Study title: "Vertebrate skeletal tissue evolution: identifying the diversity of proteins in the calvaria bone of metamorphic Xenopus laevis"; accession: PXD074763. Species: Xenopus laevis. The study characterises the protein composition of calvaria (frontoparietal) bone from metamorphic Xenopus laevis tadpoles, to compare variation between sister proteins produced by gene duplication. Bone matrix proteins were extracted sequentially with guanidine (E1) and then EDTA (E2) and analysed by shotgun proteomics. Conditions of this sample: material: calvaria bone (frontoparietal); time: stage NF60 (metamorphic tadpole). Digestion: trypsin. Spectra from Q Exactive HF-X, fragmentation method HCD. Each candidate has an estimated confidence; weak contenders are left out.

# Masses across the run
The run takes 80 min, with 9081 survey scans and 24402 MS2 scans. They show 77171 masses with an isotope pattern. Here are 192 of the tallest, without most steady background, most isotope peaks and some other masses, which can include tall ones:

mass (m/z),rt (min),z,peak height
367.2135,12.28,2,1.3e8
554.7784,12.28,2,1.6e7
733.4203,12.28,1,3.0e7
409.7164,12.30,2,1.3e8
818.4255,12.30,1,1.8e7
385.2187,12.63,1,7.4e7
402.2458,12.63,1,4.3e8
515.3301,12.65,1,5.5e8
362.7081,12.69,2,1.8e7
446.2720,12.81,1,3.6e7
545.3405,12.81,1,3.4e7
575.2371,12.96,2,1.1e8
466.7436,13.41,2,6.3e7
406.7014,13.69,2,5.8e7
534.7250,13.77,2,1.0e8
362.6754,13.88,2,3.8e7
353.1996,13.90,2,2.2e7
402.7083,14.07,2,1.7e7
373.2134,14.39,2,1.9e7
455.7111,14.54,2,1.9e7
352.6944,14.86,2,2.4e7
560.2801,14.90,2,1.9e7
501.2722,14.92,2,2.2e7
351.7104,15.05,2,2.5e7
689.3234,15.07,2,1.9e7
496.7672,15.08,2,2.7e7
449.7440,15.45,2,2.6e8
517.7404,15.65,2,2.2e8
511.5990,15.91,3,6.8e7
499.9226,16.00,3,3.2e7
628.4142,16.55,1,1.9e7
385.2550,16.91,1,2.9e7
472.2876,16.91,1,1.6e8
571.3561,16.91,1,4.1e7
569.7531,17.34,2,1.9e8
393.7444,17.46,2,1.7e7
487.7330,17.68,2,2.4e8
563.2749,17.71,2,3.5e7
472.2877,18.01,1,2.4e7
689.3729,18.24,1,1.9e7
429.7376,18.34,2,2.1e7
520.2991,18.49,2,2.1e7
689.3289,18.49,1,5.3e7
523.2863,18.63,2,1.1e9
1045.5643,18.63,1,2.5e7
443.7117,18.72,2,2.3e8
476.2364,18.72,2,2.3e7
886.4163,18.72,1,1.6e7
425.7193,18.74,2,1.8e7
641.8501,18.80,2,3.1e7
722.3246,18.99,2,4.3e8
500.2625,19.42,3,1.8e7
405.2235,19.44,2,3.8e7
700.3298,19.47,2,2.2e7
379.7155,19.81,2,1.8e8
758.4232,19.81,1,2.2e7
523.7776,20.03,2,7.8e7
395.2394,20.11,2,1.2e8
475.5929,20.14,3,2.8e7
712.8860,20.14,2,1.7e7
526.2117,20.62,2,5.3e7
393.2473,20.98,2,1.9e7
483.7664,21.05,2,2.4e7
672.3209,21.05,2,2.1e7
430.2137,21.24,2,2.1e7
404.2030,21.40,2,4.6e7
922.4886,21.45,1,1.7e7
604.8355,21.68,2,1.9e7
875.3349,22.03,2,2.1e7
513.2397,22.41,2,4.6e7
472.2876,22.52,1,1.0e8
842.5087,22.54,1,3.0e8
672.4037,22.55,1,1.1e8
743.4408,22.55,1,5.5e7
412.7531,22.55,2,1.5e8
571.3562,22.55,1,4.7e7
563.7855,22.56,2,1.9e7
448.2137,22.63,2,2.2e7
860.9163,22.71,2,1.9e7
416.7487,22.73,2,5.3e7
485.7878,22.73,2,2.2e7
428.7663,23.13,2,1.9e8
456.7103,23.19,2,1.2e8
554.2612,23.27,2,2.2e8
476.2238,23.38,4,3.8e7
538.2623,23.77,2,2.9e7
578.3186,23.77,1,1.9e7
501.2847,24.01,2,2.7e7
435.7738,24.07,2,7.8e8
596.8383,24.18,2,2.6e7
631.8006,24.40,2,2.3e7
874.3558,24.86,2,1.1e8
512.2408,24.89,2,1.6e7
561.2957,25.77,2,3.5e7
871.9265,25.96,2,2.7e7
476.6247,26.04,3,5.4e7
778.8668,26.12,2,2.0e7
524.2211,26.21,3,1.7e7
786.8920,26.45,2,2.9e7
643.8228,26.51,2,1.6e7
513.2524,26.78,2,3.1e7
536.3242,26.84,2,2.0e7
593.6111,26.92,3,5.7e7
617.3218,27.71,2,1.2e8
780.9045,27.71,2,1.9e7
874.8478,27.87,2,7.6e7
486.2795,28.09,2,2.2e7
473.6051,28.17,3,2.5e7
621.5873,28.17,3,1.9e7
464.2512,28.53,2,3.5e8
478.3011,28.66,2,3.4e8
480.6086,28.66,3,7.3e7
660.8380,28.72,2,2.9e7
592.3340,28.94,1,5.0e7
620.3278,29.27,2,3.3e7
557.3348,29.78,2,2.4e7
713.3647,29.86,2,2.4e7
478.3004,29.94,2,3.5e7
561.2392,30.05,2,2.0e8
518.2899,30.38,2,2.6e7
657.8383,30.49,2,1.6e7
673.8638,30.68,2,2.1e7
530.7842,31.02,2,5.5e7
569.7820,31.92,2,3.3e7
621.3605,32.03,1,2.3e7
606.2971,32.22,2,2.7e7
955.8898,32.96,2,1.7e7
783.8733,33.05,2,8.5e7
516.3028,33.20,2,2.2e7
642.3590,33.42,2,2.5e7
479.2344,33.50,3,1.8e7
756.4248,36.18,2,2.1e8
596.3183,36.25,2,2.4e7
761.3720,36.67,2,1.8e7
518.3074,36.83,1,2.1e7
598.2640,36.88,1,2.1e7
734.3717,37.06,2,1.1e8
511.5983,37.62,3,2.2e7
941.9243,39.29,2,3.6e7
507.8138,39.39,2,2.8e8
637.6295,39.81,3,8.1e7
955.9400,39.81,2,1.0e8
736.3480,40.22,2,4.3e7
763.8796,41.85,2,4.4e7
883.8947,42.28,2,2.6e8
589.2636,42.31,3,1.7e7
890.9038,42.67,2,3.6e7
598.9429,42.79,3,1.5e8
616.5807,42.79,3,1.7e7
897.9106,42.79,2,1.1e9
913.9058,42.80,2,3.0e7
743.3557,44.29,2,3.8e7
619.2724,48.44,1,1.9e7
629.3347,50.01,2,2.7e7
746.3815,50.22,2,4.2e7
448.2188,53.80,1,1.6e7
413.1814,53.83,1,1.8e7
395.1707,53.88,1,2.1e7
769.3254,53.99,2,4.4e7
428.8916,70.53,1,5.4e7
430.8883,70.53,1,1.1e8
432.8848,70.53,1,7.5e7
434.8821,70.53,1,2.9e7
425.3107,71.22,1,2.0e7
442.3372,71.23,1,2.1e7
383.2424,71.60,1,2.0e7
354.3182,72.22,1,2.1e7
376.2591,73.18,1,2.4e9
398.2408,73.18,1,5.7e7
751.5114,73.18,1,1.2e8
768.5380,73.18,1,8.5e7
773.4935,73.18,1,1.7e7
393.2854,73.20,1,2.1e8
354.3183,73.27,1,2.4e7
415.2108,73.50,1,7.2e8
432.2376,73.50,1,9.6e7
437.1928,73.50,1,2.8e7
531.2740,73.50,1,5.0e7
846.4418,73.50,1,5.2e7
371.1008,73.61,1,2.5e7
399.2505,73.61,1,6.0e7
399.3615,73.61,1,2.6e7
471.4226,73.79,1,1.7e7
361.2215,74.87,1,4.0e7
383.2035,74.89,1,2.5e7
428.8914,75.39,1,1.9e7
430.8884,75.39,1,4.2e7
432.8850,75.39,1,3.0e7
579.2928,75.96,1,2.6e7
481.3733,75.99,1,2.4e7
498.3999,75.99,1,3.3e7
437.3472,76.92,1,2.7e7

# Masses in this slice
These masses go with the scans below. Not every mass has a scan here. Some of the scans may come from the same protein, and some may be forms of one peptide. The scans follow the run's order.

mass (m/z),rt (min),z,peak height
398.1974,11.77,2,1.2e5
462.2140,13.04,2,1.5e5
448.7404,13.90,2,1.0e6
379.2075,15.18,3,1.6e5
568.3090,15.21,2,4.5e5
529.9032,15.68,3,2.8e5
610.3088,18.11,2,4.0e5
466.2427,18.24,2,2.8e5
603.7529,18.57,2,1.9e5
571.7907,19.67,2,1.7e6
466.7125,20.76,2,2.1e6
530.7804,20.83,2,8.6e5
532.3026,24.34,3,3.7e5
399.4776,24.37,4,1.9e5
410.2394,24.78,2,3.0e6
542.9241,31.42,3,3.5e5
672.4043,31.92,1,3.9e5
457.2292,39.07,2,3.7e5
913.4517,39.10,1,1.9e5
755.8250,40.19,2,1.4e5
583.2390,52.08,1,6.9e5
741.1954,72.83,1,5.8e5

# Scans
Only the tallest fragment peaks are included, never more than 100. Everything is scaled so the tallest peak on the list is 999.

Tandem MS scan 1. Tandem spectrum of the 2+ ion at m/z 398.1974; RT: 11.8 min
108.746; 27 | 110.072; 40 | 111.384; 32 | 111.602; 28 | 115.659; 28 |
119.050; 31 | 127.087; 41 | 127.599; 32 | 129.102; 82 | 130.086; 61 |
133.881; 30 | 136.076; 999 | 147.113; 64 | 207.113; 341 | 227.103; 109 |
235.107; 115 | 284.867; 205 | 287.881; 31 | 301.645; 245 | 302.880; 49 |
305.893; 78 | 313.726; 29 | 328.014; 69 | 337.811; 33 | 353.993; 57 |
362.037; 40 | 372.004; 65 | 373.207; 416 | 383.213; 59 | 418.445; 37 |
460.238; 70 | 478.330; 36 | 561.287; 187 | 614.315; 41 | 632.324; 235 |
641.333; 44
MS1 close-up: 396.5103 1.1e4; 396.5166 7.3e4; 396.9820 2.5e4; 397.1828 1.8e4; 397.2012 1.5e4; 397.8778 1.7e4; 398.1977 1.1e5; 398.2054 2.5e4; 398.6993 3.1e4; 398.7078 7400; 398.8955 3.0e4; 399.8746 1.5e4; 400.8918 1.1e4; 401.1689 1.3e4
Explained peaks: 129.102 [y1-H2O], 130.086 [y1-NH3], 136.076 [Y immonium], 147.113 [y1], 207.113 [a2], 227.103 [internal PE], 235.107 [b2], 373.207 [y3], 460.238 [y4], 561.287 [y5], 614.315 [y6-H2O], 632.324 [y6]
Match: YATSPEK
Estimated confidence: 99%
Protein: Aggrecan core protein (acan.L, A0A8J1MMW8)

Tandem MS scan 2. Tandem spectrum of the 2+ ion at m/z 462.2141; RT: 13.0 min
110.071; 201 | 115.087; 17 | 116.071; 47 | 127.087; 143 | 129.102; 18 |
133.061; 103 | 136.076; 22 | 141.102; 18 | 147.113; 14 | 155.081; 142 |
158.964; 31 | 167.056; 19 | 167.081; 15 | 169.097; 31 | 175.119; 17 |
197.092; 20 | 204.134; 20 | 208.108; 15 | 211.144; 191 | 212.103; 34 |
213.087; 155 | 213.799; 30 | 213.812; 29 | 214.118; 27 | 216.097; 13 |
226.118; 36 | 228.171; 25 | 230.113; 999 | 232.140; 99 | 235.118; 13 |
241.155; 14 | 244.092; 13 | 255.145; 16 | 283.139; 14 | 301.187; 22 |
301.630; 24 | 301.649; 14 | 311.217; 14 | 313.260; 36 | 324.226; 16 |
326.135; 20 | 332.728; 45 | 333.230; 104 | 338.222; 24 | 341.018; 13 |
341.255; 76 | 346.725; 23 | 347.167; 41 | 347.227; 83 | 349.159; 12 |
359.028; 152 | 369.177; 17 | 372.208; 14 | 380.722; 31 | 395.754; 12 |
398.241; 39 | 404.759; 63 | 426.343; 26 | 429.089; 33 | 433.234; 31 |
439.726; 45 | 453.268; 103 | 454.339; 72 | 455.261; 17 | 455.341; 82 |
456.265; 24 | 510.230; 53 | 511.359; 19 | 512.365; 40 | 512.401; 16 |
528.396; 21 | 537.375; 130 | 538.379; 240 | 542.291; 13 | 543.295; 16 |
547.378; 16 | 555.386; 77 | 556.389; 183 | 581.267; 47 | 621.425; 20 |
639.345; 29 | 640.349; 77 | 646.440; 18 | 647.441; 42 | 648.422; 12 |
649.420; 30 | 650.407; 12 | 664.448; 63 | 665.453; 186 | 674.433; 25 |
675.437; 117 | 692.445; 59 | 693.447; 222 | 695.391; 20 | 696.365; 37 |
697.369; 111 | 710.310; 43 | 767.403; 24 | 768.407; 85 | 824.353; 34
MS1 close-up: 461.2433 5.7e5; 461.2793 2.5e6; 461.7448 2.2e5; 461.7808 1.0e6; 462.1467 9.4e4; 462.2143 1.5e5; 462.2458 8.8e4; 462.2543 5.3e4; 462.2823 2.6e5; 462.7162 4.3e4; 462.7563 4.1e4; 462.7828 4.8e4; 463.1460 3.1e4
Explained peaks: 136.076 [Y immonium], 175.119 [y1], 197.092 [b2-NH3], 214.118 [b2], 232.140 [y2], 326.135 [b3-NH3], 347.167 [y3], 510.230 [y4], 581.267 [y5], 710.310 [y6], 824.353 [y7]
Match: VNEAYN[+0.9840]GR
Estimated confidence: 90%
Protein: Aggrecan core protein (acan.L, A0A8J1MMW8)

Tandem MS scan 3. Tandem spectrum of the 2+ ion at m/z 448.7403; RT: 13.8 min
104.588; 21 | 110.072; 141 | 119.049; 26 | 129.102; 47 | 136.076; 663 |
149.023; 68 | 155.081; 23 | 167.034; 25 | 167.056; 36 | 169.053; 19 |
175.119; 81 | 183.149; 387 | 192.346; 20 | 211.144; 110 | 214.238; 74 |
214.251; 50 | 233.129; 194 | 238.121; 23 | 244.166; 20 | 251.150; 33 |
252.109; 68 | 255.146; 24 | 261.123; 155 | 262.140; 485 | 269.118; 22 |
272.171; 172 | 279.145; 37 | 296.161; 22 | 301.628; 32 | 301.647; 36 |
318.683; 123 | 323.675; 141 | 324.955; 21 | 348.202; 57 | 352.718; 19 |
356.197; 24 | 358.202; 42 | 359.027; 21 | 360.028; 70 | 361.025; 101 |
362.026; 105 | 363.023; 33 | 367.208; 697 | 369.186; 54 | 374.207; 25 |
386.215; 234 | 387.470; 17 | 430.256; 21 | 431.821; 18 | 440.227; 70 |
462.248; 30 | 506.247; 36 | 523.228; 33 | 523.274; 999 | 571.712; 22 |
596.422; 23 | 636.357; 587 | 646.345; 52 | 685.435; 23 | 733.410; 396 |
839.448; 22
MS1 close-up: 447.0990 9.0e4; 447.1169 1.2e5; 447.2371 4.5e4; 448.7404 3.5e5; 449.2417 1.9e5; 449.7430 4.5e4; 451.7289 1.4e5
Explained peaks: 110.072 [H immonium], 136.076 [Y immonium], 175.119 [y1], 183.149 [internal PI-CO], 211.144 [internal PI], 233.129 [a2], 251.150 [internal IH], 252.109 [internal HN], 255.146 [y2-NH3], 261.123 [b2], 262.140 [y4^2+], 272.171 [y2], 318.683 [y5^2+], 348.202 [internal PIH], 356.197 [b3-H2O], 367.208 [y6^2+], 369.186 [y3-NH3], 374.207 [b3], 386.215 [y3], 440.227 [parent-NH3^2+], 462.248 [internal PIHN], 506.247 [y4-NH3], 523.274 [y4], 636.357 [y5], 733.410 [y6]
Match: YPIHNPR
Estimated confidence: 95%
Protein: Aggrecan core protein (acan.L, A0A8J1MMW8)

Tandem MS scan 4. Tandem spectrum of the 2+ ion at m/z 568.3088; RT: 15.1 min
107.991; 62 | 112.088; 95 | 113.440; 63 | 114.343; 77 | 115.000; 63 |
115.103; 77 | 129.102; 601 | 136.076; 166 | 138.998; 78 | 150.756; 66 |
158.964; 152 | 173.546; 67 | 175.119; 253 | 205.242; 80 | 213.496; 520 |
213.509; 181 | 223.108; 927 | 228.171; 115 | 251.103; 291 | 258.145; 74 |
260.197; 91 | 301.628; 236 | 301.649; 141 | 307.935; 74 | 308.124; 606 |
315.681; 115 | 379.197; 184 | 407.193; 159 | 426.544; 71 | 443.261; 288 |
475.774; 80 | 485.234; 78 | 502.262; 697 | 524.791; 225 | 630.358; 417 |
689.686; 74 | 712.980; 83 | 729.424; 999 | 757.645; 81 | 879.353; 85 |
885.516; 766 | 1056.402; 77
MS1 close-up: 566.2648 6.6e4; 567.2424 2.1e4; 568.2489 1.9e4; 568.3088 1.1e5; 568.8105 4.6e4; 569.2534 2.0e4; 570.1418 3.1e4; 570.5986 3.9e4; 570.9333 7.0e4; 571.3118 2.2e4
Explained peaks: 112.088 [R-NH3 immonium], 136.076 [Y immonium], 175.119 [y1], 223.108 [a2], 228.171 [internal VK], 251.103 [b2], 308.124 [b3], 315.681 [y5^2+], 379.197 [a4], 407.193 [b4], 443.261 [y8^2+], 485.234 [y4-NH3], 502.262 [y4], 524.791 [y9^2+], 630.358 [y5], 729.424 [y6], 885.516 [y8]
Match: SYGVVKPTER
Estimated confidence: 98%
Protein: a variant or close relative of Aggrecan core protein (acan.L, A0A8J1MMW8)

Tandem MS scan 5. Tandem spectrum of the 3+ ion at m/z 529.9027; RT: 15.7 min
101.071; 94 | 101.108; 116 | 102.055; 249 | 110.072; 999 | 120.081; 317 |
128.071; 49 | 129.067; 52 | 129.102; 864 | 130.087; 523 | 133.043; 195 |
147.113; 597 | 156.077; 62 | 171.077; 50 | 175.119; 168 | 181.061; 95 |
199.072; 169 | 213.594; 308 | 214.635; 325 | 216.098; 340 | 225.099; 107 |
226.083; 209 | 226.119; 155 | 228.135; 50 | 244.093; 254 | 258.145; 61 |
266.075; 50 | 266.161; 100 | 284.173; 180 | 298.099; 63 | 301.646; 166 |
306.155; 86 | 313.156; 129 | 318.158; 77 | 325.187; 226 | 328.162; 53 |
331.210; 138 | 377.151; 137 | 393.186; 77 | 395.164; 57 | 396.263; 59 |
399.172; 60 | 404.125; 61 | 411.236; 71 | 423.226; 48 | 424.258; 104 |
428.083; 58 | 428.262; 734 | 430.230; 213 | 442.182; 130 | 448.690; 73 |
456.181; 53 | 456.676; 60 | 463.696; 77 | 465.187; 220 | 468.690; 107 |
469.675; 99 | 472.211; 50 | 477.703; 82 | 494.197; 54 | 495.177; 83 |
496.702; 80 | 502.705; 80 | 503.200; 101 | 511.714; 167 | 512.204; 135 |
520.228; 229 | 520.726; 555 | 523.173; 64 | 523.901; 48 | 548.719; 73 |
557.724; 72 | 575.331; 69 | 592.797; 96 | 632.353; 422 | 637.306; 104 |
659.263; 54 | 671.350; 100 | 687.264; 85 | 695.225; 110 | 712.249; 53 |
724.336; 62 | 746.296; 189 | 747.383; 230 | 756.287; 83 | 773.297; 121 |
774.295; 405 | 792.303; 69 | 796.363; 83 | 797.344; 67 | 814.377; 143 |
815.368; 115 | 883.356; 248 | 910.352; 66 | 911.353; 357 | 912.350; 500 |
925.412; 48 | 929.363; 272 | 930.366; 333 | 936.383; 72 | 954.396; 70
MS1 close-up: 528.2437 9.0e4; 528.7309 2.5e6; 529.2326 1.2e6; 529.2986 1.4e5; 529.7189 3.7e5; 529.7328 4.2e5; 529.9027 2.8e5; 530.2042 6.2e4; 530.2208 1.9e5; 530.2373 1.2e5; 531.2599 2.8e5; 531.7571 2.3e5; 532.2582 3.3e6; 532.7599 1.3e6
Explained peaks: 101.108 [K immonium], 102.055 [a1], 110.072 [H immonium], 120.081 [F immonium], 133.043 [C(cam) immonium], 175.119 [y1], 214.635 [y4^2+], 216.098 [a2], 226.083 [b2-H2O], 244.093 [b2], 331.210 [y3], 404.125 [b3], 411.236 [y4-NH3], 428.262 [y4], 469.675 [b8-H2O^2+], 523.173 [b4-H2O], 523.901 [parent-H2O^3+], 575.331 [y5], 592.797 [y11^2+], 632.353 [y6], 695.225 [b6-H2O], 747.383 [y7]
Match: ENC[+57.0215]HGDKN[+0.9840]GFPGVR
Estimated confidence: 99%
Protein: Aggrecan core protein (acan.L, A0A8J1MMW8)

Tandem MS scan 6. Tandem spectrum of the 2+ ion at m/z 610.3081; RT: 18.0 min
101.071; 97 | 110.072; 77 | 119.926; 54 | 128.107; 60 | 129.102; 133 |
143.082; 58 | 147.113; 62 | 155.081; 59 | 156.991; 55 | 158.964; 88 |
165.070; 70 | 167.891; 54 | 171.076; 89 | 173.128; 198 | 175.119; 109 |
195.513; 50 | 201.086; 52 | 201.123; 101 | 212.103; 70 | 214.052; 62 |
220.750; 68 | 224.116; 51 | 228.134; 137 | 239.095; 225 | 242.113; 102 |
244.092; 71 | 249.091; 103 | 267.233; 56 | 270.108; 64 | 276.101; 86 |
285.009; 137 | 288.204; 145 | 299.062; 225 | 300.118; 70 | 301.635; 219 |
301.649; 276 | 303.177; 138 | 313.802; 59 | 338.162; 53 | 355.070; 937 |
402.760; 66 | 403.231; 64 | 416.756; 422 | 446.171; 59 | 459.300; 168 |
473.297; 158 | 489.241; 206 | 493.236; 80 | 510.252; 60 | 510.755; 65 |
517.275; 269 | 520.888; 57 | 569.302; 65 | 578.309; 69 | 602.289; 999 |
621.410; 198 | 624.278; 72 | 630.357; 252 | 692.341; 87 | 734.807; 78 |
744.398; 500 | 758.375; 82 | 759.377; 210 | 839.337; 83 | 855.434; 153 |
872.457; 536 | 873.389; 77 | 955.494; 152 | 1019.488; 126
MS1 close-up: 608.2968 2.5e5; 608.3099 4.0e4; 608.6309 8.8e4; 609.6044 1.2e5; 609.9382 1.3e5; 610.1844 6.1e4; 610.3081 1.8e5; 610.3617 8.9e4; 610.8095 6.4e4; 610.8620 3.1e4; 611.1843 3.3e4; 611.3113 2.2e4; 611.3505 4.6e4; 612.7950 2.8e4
Explained peaks: 101.071 [Q immonium], 173.128 [a2], 201.123 [b2], 288.204 [y2], 403.231 [y3], 510.252 [y8^2+], 510.755 [y8^2+ M+1], 517.275 [y4], 578.309 [parent-CH4SO^2+], 630.357 [y5], 744.398 [y6], 855.434 [y7-NH3], 872.457 [y7], 955.494 [y8-CH4SO], 1019.488 [y8]
Match: VTM[+15.9949]QNLNDRL
Estimated confidence: 99%
Protein: Keratin, type I cytoskeletal 10 (KRT10, P13645, Homo sapiens) (or a close relative), a common contaminant

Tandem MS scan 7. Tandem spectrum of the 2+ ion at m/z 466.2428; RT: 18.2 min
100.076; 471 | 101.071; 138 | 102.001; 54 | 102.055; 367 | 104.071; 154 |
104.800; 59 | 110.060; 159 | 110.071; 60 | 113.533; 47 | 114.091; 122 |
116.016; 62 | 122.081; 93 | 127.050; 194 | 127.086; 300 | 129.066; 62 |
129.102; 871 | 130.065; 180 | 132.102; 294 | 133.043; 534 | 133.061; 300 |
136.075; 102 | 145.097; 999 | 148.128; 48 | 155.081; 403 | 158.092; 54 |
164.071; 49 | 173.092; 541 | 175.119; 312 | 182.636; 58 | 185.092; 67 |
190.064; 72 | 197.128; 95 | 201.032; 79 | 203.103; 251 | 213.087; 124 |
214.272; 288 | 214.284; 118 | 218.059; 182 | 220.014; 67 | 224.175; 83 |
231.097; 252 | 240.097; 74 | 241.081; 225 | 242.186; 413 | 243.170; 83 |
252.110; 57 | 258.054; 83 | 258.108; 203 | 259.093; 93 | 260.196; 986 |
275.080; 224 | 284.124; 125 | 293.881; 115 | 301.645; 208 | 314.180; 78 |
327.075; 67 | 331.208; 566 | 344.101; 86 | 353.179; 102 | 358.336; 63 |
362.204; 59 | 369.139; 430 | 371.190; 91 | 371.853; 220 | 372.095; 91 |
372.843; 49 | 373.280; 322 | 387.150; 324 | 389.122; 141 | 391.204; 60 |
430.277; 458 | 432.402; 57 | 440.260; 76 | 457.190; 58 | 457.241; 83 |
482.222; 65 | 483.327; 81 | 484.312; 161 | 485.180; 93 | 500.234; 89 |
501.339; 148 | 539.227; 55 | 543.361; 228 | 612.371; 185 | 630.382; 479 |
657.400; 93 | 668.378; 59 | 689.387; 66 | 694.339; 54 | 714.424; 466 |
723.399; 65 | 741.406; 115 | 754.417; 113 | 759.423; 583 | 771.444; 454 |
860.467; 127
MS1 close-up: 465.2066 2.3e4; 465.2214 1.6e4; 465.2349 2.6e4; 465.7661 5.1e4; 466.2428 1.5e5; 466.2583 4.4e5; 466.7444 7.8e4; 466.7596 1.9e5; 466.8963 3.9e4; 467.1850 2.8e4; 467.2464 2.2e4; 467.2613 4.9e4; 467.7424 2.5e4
Explained peaks: 133.043 [a1], 158.092 [y1-NH3], 175.119 [y1], 190.064 [a2], 218.059 [b2], 275.080 [b3], 314.180 [y3-NH3], 331.208 [y3], 372.095 [b4-NH3], 389.122 [b4], 430.277 [y4], 457.241 [parent-H2O^2+], 485.180 [b5-NH3], 543.361 [y5], 657.400 [y6], 714.424 [y7], 754.417 [y8-NH3], 771.444 [y8]
Match: C[+57.0215]GGNLVGVR
Estimated confidence: 99%
Protein: Aggrecan core protein (acan.L, A0A8J1MMW8)

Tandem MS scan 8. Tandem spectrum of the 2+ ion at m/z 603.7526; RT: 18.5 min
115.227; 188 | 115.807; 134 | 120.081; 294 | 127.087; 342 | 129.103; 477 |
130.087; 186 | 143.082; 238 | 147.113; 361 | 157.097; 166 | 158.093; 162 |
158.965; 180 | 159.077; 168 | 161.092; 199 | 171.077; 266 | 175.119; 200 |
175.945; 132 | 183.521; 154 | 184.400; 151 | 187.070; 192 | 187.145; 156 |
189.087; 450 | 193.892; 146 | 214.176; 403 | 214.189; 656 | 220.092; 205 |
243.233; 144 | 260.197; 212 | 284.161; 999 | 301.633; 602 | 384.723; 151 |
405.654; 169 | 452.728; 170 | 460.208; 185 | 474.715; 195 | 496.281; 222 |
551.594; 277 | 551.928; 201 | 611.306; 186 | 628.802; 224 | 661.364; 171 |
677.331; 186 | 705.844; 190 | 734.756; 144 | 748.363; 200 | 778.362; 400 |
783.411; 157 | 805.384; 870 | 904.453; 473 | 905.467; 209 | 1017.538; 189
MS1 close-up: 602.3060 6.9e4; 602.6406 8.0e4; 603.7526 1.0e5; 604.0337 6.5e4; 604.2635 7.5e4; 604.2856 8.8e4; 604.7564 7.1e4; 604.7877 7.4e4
Explained peaks: no ion series assigned
Match: unidentified

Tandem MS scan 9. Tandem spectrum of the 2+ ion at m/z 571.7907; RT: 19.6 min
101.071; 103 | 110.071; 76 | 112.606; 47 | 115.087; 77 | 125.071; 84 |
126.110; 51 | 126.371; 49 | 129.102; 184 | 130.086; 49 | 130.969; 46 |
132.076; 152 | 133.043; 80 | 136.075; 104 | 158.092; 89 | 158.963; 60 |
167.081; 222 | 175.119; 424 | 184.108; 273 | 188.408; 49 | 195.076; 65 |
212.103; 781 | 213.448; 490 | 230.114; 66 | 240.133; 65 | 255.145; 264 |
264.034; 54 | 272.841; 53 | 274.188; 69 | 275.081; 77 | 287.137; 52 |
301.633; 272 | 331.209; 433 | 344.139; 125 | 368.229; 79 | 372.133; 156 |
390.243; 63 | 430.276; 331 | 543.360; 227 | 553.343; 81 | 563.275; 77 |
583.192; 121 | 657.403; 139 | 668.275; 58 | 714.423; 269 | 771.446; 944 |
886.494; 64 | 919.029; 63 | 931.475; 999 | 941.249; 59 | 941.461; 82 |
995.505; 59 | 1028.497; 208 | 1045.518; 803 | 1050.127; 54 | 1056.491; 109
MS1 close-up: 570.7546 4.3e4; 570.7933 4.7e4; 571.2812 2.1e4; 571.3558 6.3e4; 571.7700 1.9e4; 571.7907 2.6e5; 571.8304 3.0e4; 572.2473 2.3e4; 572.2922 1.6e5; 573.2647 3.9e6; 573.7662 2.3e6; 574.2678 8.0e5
Relative to scan 7, the neutral mass is about 211.10 Da heavier. Recurring here: that scan's y1, y3, y4, y5, y6, y7 and y8.
Explained peaks: 133.043 [C(cam) immonium], 158.092 [y1-NH3], 175.119 [y1], 184.108 [a2], 195.076 [b2-NH3], 212.103 [b2], 274.188 [y2], 275.081 [internal NC[+57.0215]], 331.209 [y3], 344.139 [a3], 372.133 [b3], 430.276 [y4], 543.360 [y5], 563.275 [parent-NH3^2+], 583.192 [b6-NH3], 657.403 [y6], 714.423 [y7], 771.446 [y8], 931.475 [y9], 1028.497 [y10-NH3], 1045.518 [y10]
Match: PNC[+57.0215]GGNLVGVR
Estimated confidence: 99%
Protein: Aggrecan core protein (acan.L, A0A8J1MMW8)

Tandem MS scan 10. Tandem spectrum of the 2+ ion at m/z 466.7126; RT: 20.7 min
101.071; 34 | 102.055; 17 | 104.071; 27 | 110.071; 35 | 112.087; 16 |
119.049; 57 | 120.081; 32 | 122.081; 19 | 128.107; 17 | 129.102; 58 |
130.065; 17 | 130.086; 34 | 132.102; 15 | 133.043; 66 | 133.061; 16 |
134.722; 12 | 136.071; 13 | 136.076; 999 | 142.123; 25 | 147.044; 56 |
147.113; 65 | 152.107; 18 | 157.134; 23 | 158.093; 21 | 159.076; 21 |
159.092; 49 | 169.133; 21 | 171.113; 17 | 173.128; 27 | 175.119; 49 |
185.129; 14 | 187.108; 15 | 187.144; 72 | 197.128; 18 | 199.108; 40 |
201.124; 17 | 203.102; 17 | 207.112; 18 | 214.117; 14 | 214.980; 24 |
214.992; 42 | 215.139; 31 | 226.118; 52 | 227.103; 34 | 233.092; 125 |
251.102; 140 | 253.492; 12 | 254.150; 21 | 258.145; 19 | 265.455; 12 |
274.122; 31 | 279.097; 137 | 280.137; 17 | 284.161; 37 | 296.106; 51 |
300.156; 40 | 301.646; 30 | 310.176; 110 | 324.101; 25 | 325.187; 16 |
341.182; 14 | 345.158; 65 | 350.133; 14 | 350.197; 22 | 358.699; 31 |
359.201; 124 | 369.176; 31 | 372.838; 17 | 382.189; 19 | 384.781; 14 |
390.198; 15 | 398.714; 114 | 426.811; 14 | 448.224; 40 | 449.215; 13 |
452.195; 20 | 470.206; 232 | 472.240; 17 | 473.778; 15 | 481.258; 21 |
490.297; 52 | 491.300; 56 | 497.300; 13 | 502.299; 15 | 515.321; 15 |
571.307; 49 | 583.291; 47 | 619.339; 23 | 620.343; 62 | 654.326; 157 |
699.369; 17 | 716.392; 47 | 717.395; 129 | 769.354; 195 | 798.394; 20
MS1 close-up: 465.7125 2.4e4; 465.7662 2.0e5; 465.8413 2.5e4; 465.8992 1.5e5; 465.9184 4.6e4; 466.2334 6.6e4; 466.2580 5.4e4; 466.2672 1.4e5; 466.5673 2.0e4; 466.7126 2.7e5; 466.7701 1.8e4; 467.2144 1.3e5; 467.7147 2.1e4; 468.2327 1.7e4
Explained peaks: 129.102 [y1-H2O], 130.086 [y1-NH3], 133.043 [C(cam) immonium], 136.076 [Y immonium], 147.113 [y1], 157.134 [internal AI-CO], 185.129 [internal AI], 251.102 [a2], 274.122 [internal IC[+57.0215]], 279.097 [b2], 296.106 [internal C[+57.0215]Y-CO], 300.156 [internal DAI], 310.176 [y2], 324.101 [internal C[+57.0215]Y], 345.158 [internal AIC[+57.0215]], 350.133 [b3], 452.195 [y3-H2O], 470.206 [y3], 583.291 [y4], 654.326 [y5], 769.354 [y6]
Match: YDAIC[+57.0215]YK
Estimated confidence: 95%
Protein: Aggrecan core protein (acan.L, A0A8J1MMW8)

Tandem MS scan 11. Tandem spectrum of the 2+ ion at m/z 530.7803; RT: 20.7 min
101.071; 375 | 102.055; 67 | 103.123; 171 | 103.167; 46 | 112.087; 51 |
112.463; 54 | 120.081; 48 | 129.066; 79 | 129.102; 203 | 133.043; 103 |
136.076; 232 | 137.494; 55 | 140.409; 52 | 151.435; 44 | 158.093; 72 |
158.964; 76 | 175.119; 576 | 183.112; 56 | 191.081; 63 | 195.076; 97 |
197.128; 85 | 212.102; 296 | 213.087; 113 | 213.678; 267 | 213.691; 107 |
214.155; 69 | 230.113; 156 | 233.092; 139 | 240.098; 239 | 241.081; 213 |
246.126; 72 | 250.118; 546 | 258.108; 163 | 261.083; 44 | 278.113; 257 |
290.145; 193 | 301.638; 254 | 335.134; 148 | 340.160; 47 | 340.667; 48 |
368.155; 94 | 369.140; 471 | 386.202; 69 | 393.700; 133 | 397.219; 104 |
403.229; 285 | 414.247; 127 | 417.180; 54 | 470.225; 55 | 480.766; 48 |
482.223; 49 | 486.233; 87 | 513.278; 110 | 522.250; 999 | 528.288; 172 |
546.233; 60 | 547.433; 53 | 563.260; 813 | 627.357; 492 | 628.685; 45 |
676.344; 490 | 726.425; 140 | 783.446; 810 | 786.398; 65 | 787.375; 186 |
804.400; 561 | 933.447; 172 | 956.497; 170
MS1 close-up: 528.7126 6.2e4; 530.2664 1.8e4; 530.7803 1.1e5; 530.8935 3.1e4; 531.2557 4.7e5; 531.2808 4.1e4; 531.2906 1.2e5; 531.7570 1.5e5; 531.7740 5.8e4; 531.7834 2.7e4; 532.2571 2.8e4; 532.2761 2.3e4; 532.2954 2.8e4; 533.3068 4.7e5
Explained peaks: 112.087 [R-NH3 immonium], 136.076 [Y immonium], 158.093 [y1-NH3], 175.119 [y1], 250.118 [a2], 278.113 [b2], 335.134 [b3], 397.219 [y4-NH3], 414.247 [y4], 417.180 [b4-NH3], 528.288 [y5], 627.357 [y6], 726.425 [y7], 783.446 [y8]
Match: NYGVVNPAAR
Estimated confidence: 95%
Protein: Aggrecan core protein (acan.L, A0A8J1MMW8)

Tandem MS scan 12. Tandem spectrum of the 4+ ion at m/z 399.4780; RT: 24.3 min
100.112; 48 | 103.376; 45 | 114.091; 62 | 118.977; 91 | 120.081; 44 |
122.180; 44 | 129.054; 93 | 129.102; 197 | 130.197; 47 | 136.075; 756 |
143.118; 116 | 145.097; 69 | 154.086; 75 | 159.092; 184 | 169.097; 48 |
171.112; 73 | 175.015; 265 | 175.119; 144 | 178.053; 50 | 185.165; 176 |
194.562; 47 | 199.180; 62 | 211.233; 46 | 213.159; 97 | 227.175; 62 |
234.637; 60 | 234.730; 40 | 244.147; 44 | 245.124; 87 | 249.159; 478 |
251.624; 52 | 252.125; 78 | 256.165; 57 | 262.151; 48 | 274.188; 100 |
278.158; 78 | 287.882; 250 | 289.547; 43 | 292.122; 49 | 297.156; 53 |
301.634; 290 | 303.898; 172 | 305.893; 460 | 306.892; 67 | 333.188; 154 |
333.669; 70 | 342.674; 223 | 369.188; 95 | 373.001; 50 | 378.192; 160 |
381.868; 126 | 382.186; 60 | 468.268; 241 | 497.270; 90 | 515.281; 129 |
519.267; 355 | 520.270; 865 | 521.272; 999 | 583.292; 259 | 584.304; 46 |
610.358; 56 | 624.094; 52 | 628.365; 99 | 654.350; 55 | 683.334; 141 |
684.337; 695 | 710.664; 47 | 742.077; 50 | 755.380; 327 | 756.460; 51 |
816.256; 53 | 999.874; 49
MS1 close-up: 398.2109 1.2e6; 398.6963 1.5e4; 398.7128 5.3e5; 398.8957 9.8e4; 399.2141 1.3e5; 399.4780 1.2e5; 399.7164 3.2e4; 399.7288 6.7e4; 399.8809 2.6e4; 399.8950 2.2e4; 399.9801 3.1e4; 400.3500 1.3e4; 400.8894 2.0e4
Explained peaks: 169.097 [b2-NH3], 175.119 [y1], 234.637 [y4^2+], 274.188 [y2], 297.156 [b3-H2O], 333.669 [y6-H2O^2+], 342.674 [y6^2+], 369.188 [y7-H2O^2+], 378.192 [y7^2+], 468.268 [y4], 497.270 [b5-H2O], 515.281 [b5], 583.292 [y5], 610.358 [b6-H2O], 628.365 [b6], 684.337 [y6], 755.380 [y7]
Match: GKETVLLVATDGHVR
Estimated confidence: 99%
Protein: Aggrecan core protein (acan.L, A0A8J1MMW8)

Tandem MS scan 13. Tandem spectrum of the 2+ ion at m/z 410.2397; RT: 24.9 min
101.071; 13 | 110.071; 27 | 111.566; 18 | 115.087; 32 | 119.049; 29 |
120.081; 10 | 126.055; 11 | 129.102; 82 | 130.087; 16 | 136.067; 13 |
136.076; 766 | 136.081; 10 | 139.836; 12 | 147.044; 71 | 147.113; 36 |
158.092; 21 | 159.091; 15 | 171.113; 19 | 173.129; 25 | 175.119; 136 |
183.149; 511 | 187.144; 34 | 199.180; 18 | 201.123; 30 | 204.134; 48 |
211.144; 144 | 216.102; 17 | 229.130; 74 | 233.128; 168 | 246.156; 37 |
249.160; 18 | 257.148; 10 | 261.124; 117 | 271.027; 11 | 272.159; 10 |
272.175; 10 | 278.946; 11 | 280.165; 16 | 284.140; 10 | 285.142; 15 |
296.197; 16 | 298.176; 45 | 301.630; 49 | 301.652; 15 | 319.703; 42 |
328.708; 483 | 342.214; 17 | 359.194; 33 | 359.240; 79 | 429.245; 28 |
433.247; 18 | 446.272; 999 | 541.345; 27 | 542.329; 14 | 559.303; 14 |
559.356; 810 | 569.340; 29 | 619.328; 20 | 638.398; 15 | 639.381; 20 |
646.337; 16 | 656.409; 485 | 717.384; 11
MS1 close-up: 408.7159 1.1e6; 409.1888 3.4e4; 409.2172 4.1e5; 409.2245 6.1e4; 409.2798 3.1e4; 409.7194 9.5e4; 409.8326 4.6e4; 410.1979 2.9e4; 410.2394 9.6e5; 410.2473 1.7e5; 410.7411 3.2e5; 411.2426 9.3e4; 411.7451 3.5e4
Explained peaks: 136.076 [Y immonium], 158.092 [y1-NH3], 173.129 [internal IS-CO], 175.119 [y1], 183.149 [internal PI-CO], 201.123 [internal IS], 211.144 [internal PI], 229.130 [y2-NH3], 233.128 [a2], 246.156 [y2], 261.124 [b2], 272.159 [internal SIA], 280.165 [internal PIS-H2O], 298.176 [internal PIS], 319.703 [y6-H2O^2+], 328.708 [y6^2+], 342.214 [y3-NH3], 359.240 [y3], 429.245 [y4-NH3], 446.272 [y4], 541.345 [y5-H2O], 542.329 [y5-NH3], 559.356 [y5], 638.398 [y6-H2O], 639.381 [y6-NH3], 656.409 [y6]
Match: YPISIAR
Estimated confidence: 99%
Protein: Aggrecan core protein (acan.L, A0A8J1MMW8)

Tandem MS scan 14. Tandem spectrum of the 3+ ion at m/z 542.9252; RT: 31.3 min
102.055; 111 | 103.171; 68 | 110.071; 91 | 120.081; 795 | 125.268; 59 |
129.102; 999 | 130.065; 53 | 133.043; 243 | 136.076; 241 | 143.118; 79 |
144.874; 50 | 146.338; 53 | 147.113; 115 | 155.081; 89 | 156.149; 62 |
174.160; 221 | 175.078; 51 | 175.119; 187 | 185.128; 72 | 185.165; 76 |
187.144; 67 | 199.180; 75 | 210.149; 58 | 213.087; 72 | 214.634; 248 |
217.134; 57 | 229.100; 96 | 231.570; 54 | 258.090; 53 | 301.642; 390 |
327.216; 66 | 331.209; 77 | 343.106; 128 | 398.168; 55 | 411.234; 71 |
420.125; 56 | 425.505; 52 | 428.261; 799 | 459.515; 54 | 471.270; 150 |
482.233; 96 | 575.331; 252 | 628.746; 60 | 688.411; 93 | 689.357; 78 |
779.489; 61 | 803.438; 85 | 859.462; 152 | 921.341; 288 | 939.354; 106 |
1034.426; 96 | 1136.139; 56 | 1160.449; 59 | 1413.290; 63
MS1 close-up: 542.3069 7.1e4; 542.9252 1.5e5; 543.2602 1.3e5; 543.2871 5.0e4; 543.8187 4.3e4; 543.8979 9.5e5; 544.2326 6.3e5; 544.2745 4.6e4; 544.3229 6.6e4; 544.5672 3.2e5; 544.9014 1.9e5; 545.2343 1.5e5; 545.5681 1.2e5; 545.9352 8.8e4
Explained peaks: 102.055 [a1], 120.081 [F immonium], 133.043 [C(cam) immonium], 136.076 [Y immonium], 155.081 [internal PG], 175.119 [y1], 214.634 [y4^2+], 331.209 [y3], 343.106 [b3-H2O], 411.234 [y4-NH3], 428.261 [y4], 575.331 [y5], 688.411 [y6], 803.438 [y7], 921.341 [b8-H2O], 939.354 [b8], 1034.426 [b9-H2O]
Match: EAC[+57.0215]YGDKDIFPGVR
Estimated confidence: 90%
Protein: a variant or close relative of Aggrecan core protein (acan.L, A0A8J1MMW8)

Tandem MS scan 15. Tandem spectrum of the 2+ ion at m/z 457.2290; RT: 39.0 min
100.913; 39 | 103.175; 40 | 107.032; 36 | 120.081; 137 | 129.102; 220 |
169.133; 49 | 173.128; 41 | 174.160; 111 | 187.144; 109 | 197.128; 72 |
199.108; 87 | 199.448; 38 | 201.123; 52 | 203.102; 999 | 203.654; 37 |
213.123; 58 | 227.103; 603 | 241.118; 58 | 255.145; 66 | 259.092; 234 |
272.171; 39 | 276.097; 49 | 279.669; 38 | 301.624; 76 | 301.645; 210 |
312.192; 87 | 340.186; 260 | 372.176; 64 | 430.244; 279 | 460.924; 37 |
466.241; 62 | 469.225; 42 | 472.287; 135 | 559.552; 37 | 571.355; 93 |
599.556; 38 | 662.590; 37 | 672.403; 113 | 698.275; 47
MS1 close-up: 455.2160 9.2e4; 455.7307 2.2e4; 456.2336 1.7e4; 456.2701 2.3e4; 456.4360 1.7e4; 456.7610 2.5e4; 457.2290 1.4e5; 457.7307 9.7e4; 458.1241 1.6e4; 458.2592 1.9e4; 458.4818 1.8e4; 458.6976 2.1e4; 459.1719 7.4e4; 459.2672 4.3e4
Explained peaks: 203.102 [y2], 259.092 [b2], 340.186 [internal EIP], 372.176 [b3], 469.225 [b4]
Match: EEIPEIPS
Estimated confidence: 95%
Protein: Aggrecan core protein (acan.L, A0A8J1MMW8)

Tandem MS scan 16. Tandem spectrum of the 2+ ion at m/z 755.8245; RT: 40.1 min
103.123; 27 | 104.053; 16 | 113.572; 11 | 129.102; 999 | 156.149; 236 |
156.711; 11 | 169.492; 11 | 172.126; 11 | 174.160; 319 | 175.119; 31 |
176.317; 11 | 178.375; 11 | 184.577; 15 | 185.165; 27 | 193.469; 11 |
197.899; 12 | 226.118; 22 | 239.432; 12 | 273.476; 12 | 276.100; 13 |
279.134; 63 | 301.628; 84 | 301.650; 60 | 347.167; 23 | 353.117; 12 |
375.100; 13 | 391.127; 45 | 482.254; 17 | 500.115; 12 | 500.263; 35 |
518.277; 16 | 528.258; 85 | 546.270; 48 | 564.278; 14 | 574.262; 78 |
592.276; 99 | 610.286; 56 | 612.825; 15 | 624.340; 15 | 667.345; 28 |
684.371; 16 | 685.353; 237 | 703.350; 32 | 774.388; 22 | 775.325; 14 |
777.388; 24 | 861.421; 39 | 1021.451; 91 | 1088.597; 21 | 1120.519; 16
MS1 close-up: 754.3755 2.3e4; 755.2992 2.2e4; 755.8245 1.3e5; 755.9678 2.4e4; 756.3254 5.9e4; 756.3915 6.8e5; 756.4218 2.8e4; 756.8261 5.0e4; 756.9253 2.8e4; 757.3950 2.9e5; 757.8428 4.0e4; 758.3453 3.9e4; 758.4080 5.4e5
Explained peaks: 104.053 [M immonium], 175.119 [y1], 276.100 [b3], 347.167 [y3], 391.127 [b4], 703.350 [y6], 774.388 [y7], 861.421 [y8], 1021.451 [y9], 1120.519 [y10]
Match: SGMDVC[+57.0215]SAGWLGDR
Estimated confidence: 99%
Protein: Aggrecan core protein (acan.L, A0A8J1MMW8)

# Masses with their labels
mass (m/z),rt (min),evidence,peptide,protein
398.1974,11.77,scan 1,YATSPEK,acan.L
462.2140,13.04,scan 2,VNEAYN[+0.9840]GR,acan.L
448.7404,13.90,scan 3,YPIHNPR,acan.L
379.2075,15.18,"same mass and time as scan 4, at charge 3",SYGVVKPTER,a variant or close relative of acan.L
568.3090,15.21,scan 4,SYGVVKPTER,a variant or close relative of acan.L
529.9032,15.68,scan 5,ENC[+57.0215]HGDKN[+0.9840]GFPGVR,acan.L
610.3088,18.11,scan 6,VTM[+15.9949]QNLNDRL,"KRT10 of Homo sapiens (or a close relative), a contaminant"
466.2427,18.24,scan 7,C[+57.0215]GGNLVGVR,acan.L
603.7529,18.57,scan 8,unassigned,-
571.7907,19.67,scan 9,PNC[+57.0215]GGNLVGVR,acan.L
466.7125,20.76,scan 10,YDAIC[+57.0215]YK,acan.L
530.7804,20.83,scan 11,NYGVVNPAAR,acan.L
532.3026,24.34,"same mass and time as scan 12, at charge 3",GKETVLLVATDGHVR,acan.L
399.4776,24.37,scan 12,GKETVLLVATDGHVR,acan.L
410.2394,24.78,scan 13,YPISIAR,acan.L
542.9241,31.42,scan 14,EAC[+57.0215]YGDKDIFPGVR,a variant or close relative of acan.L
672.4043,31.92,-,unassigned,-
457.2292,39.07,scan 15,EEIPEIPS,acan.L
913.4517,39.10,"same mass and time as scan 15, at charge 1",EEIPEIPS,acan.L
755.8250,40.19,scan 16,SGMDVC[+57.0215]SAGWLGDR,acan.L
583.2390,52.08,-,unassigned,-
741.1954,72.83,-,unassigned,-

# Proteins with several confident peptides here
- Scans 1, 2, 3, 4, 5, 7, 9, 10, 11, 12, 13, 14, 15 and 16: 14 peptides of Aggrecan core protein (acan.L, A0A8J1MMW8) or of its close relatives.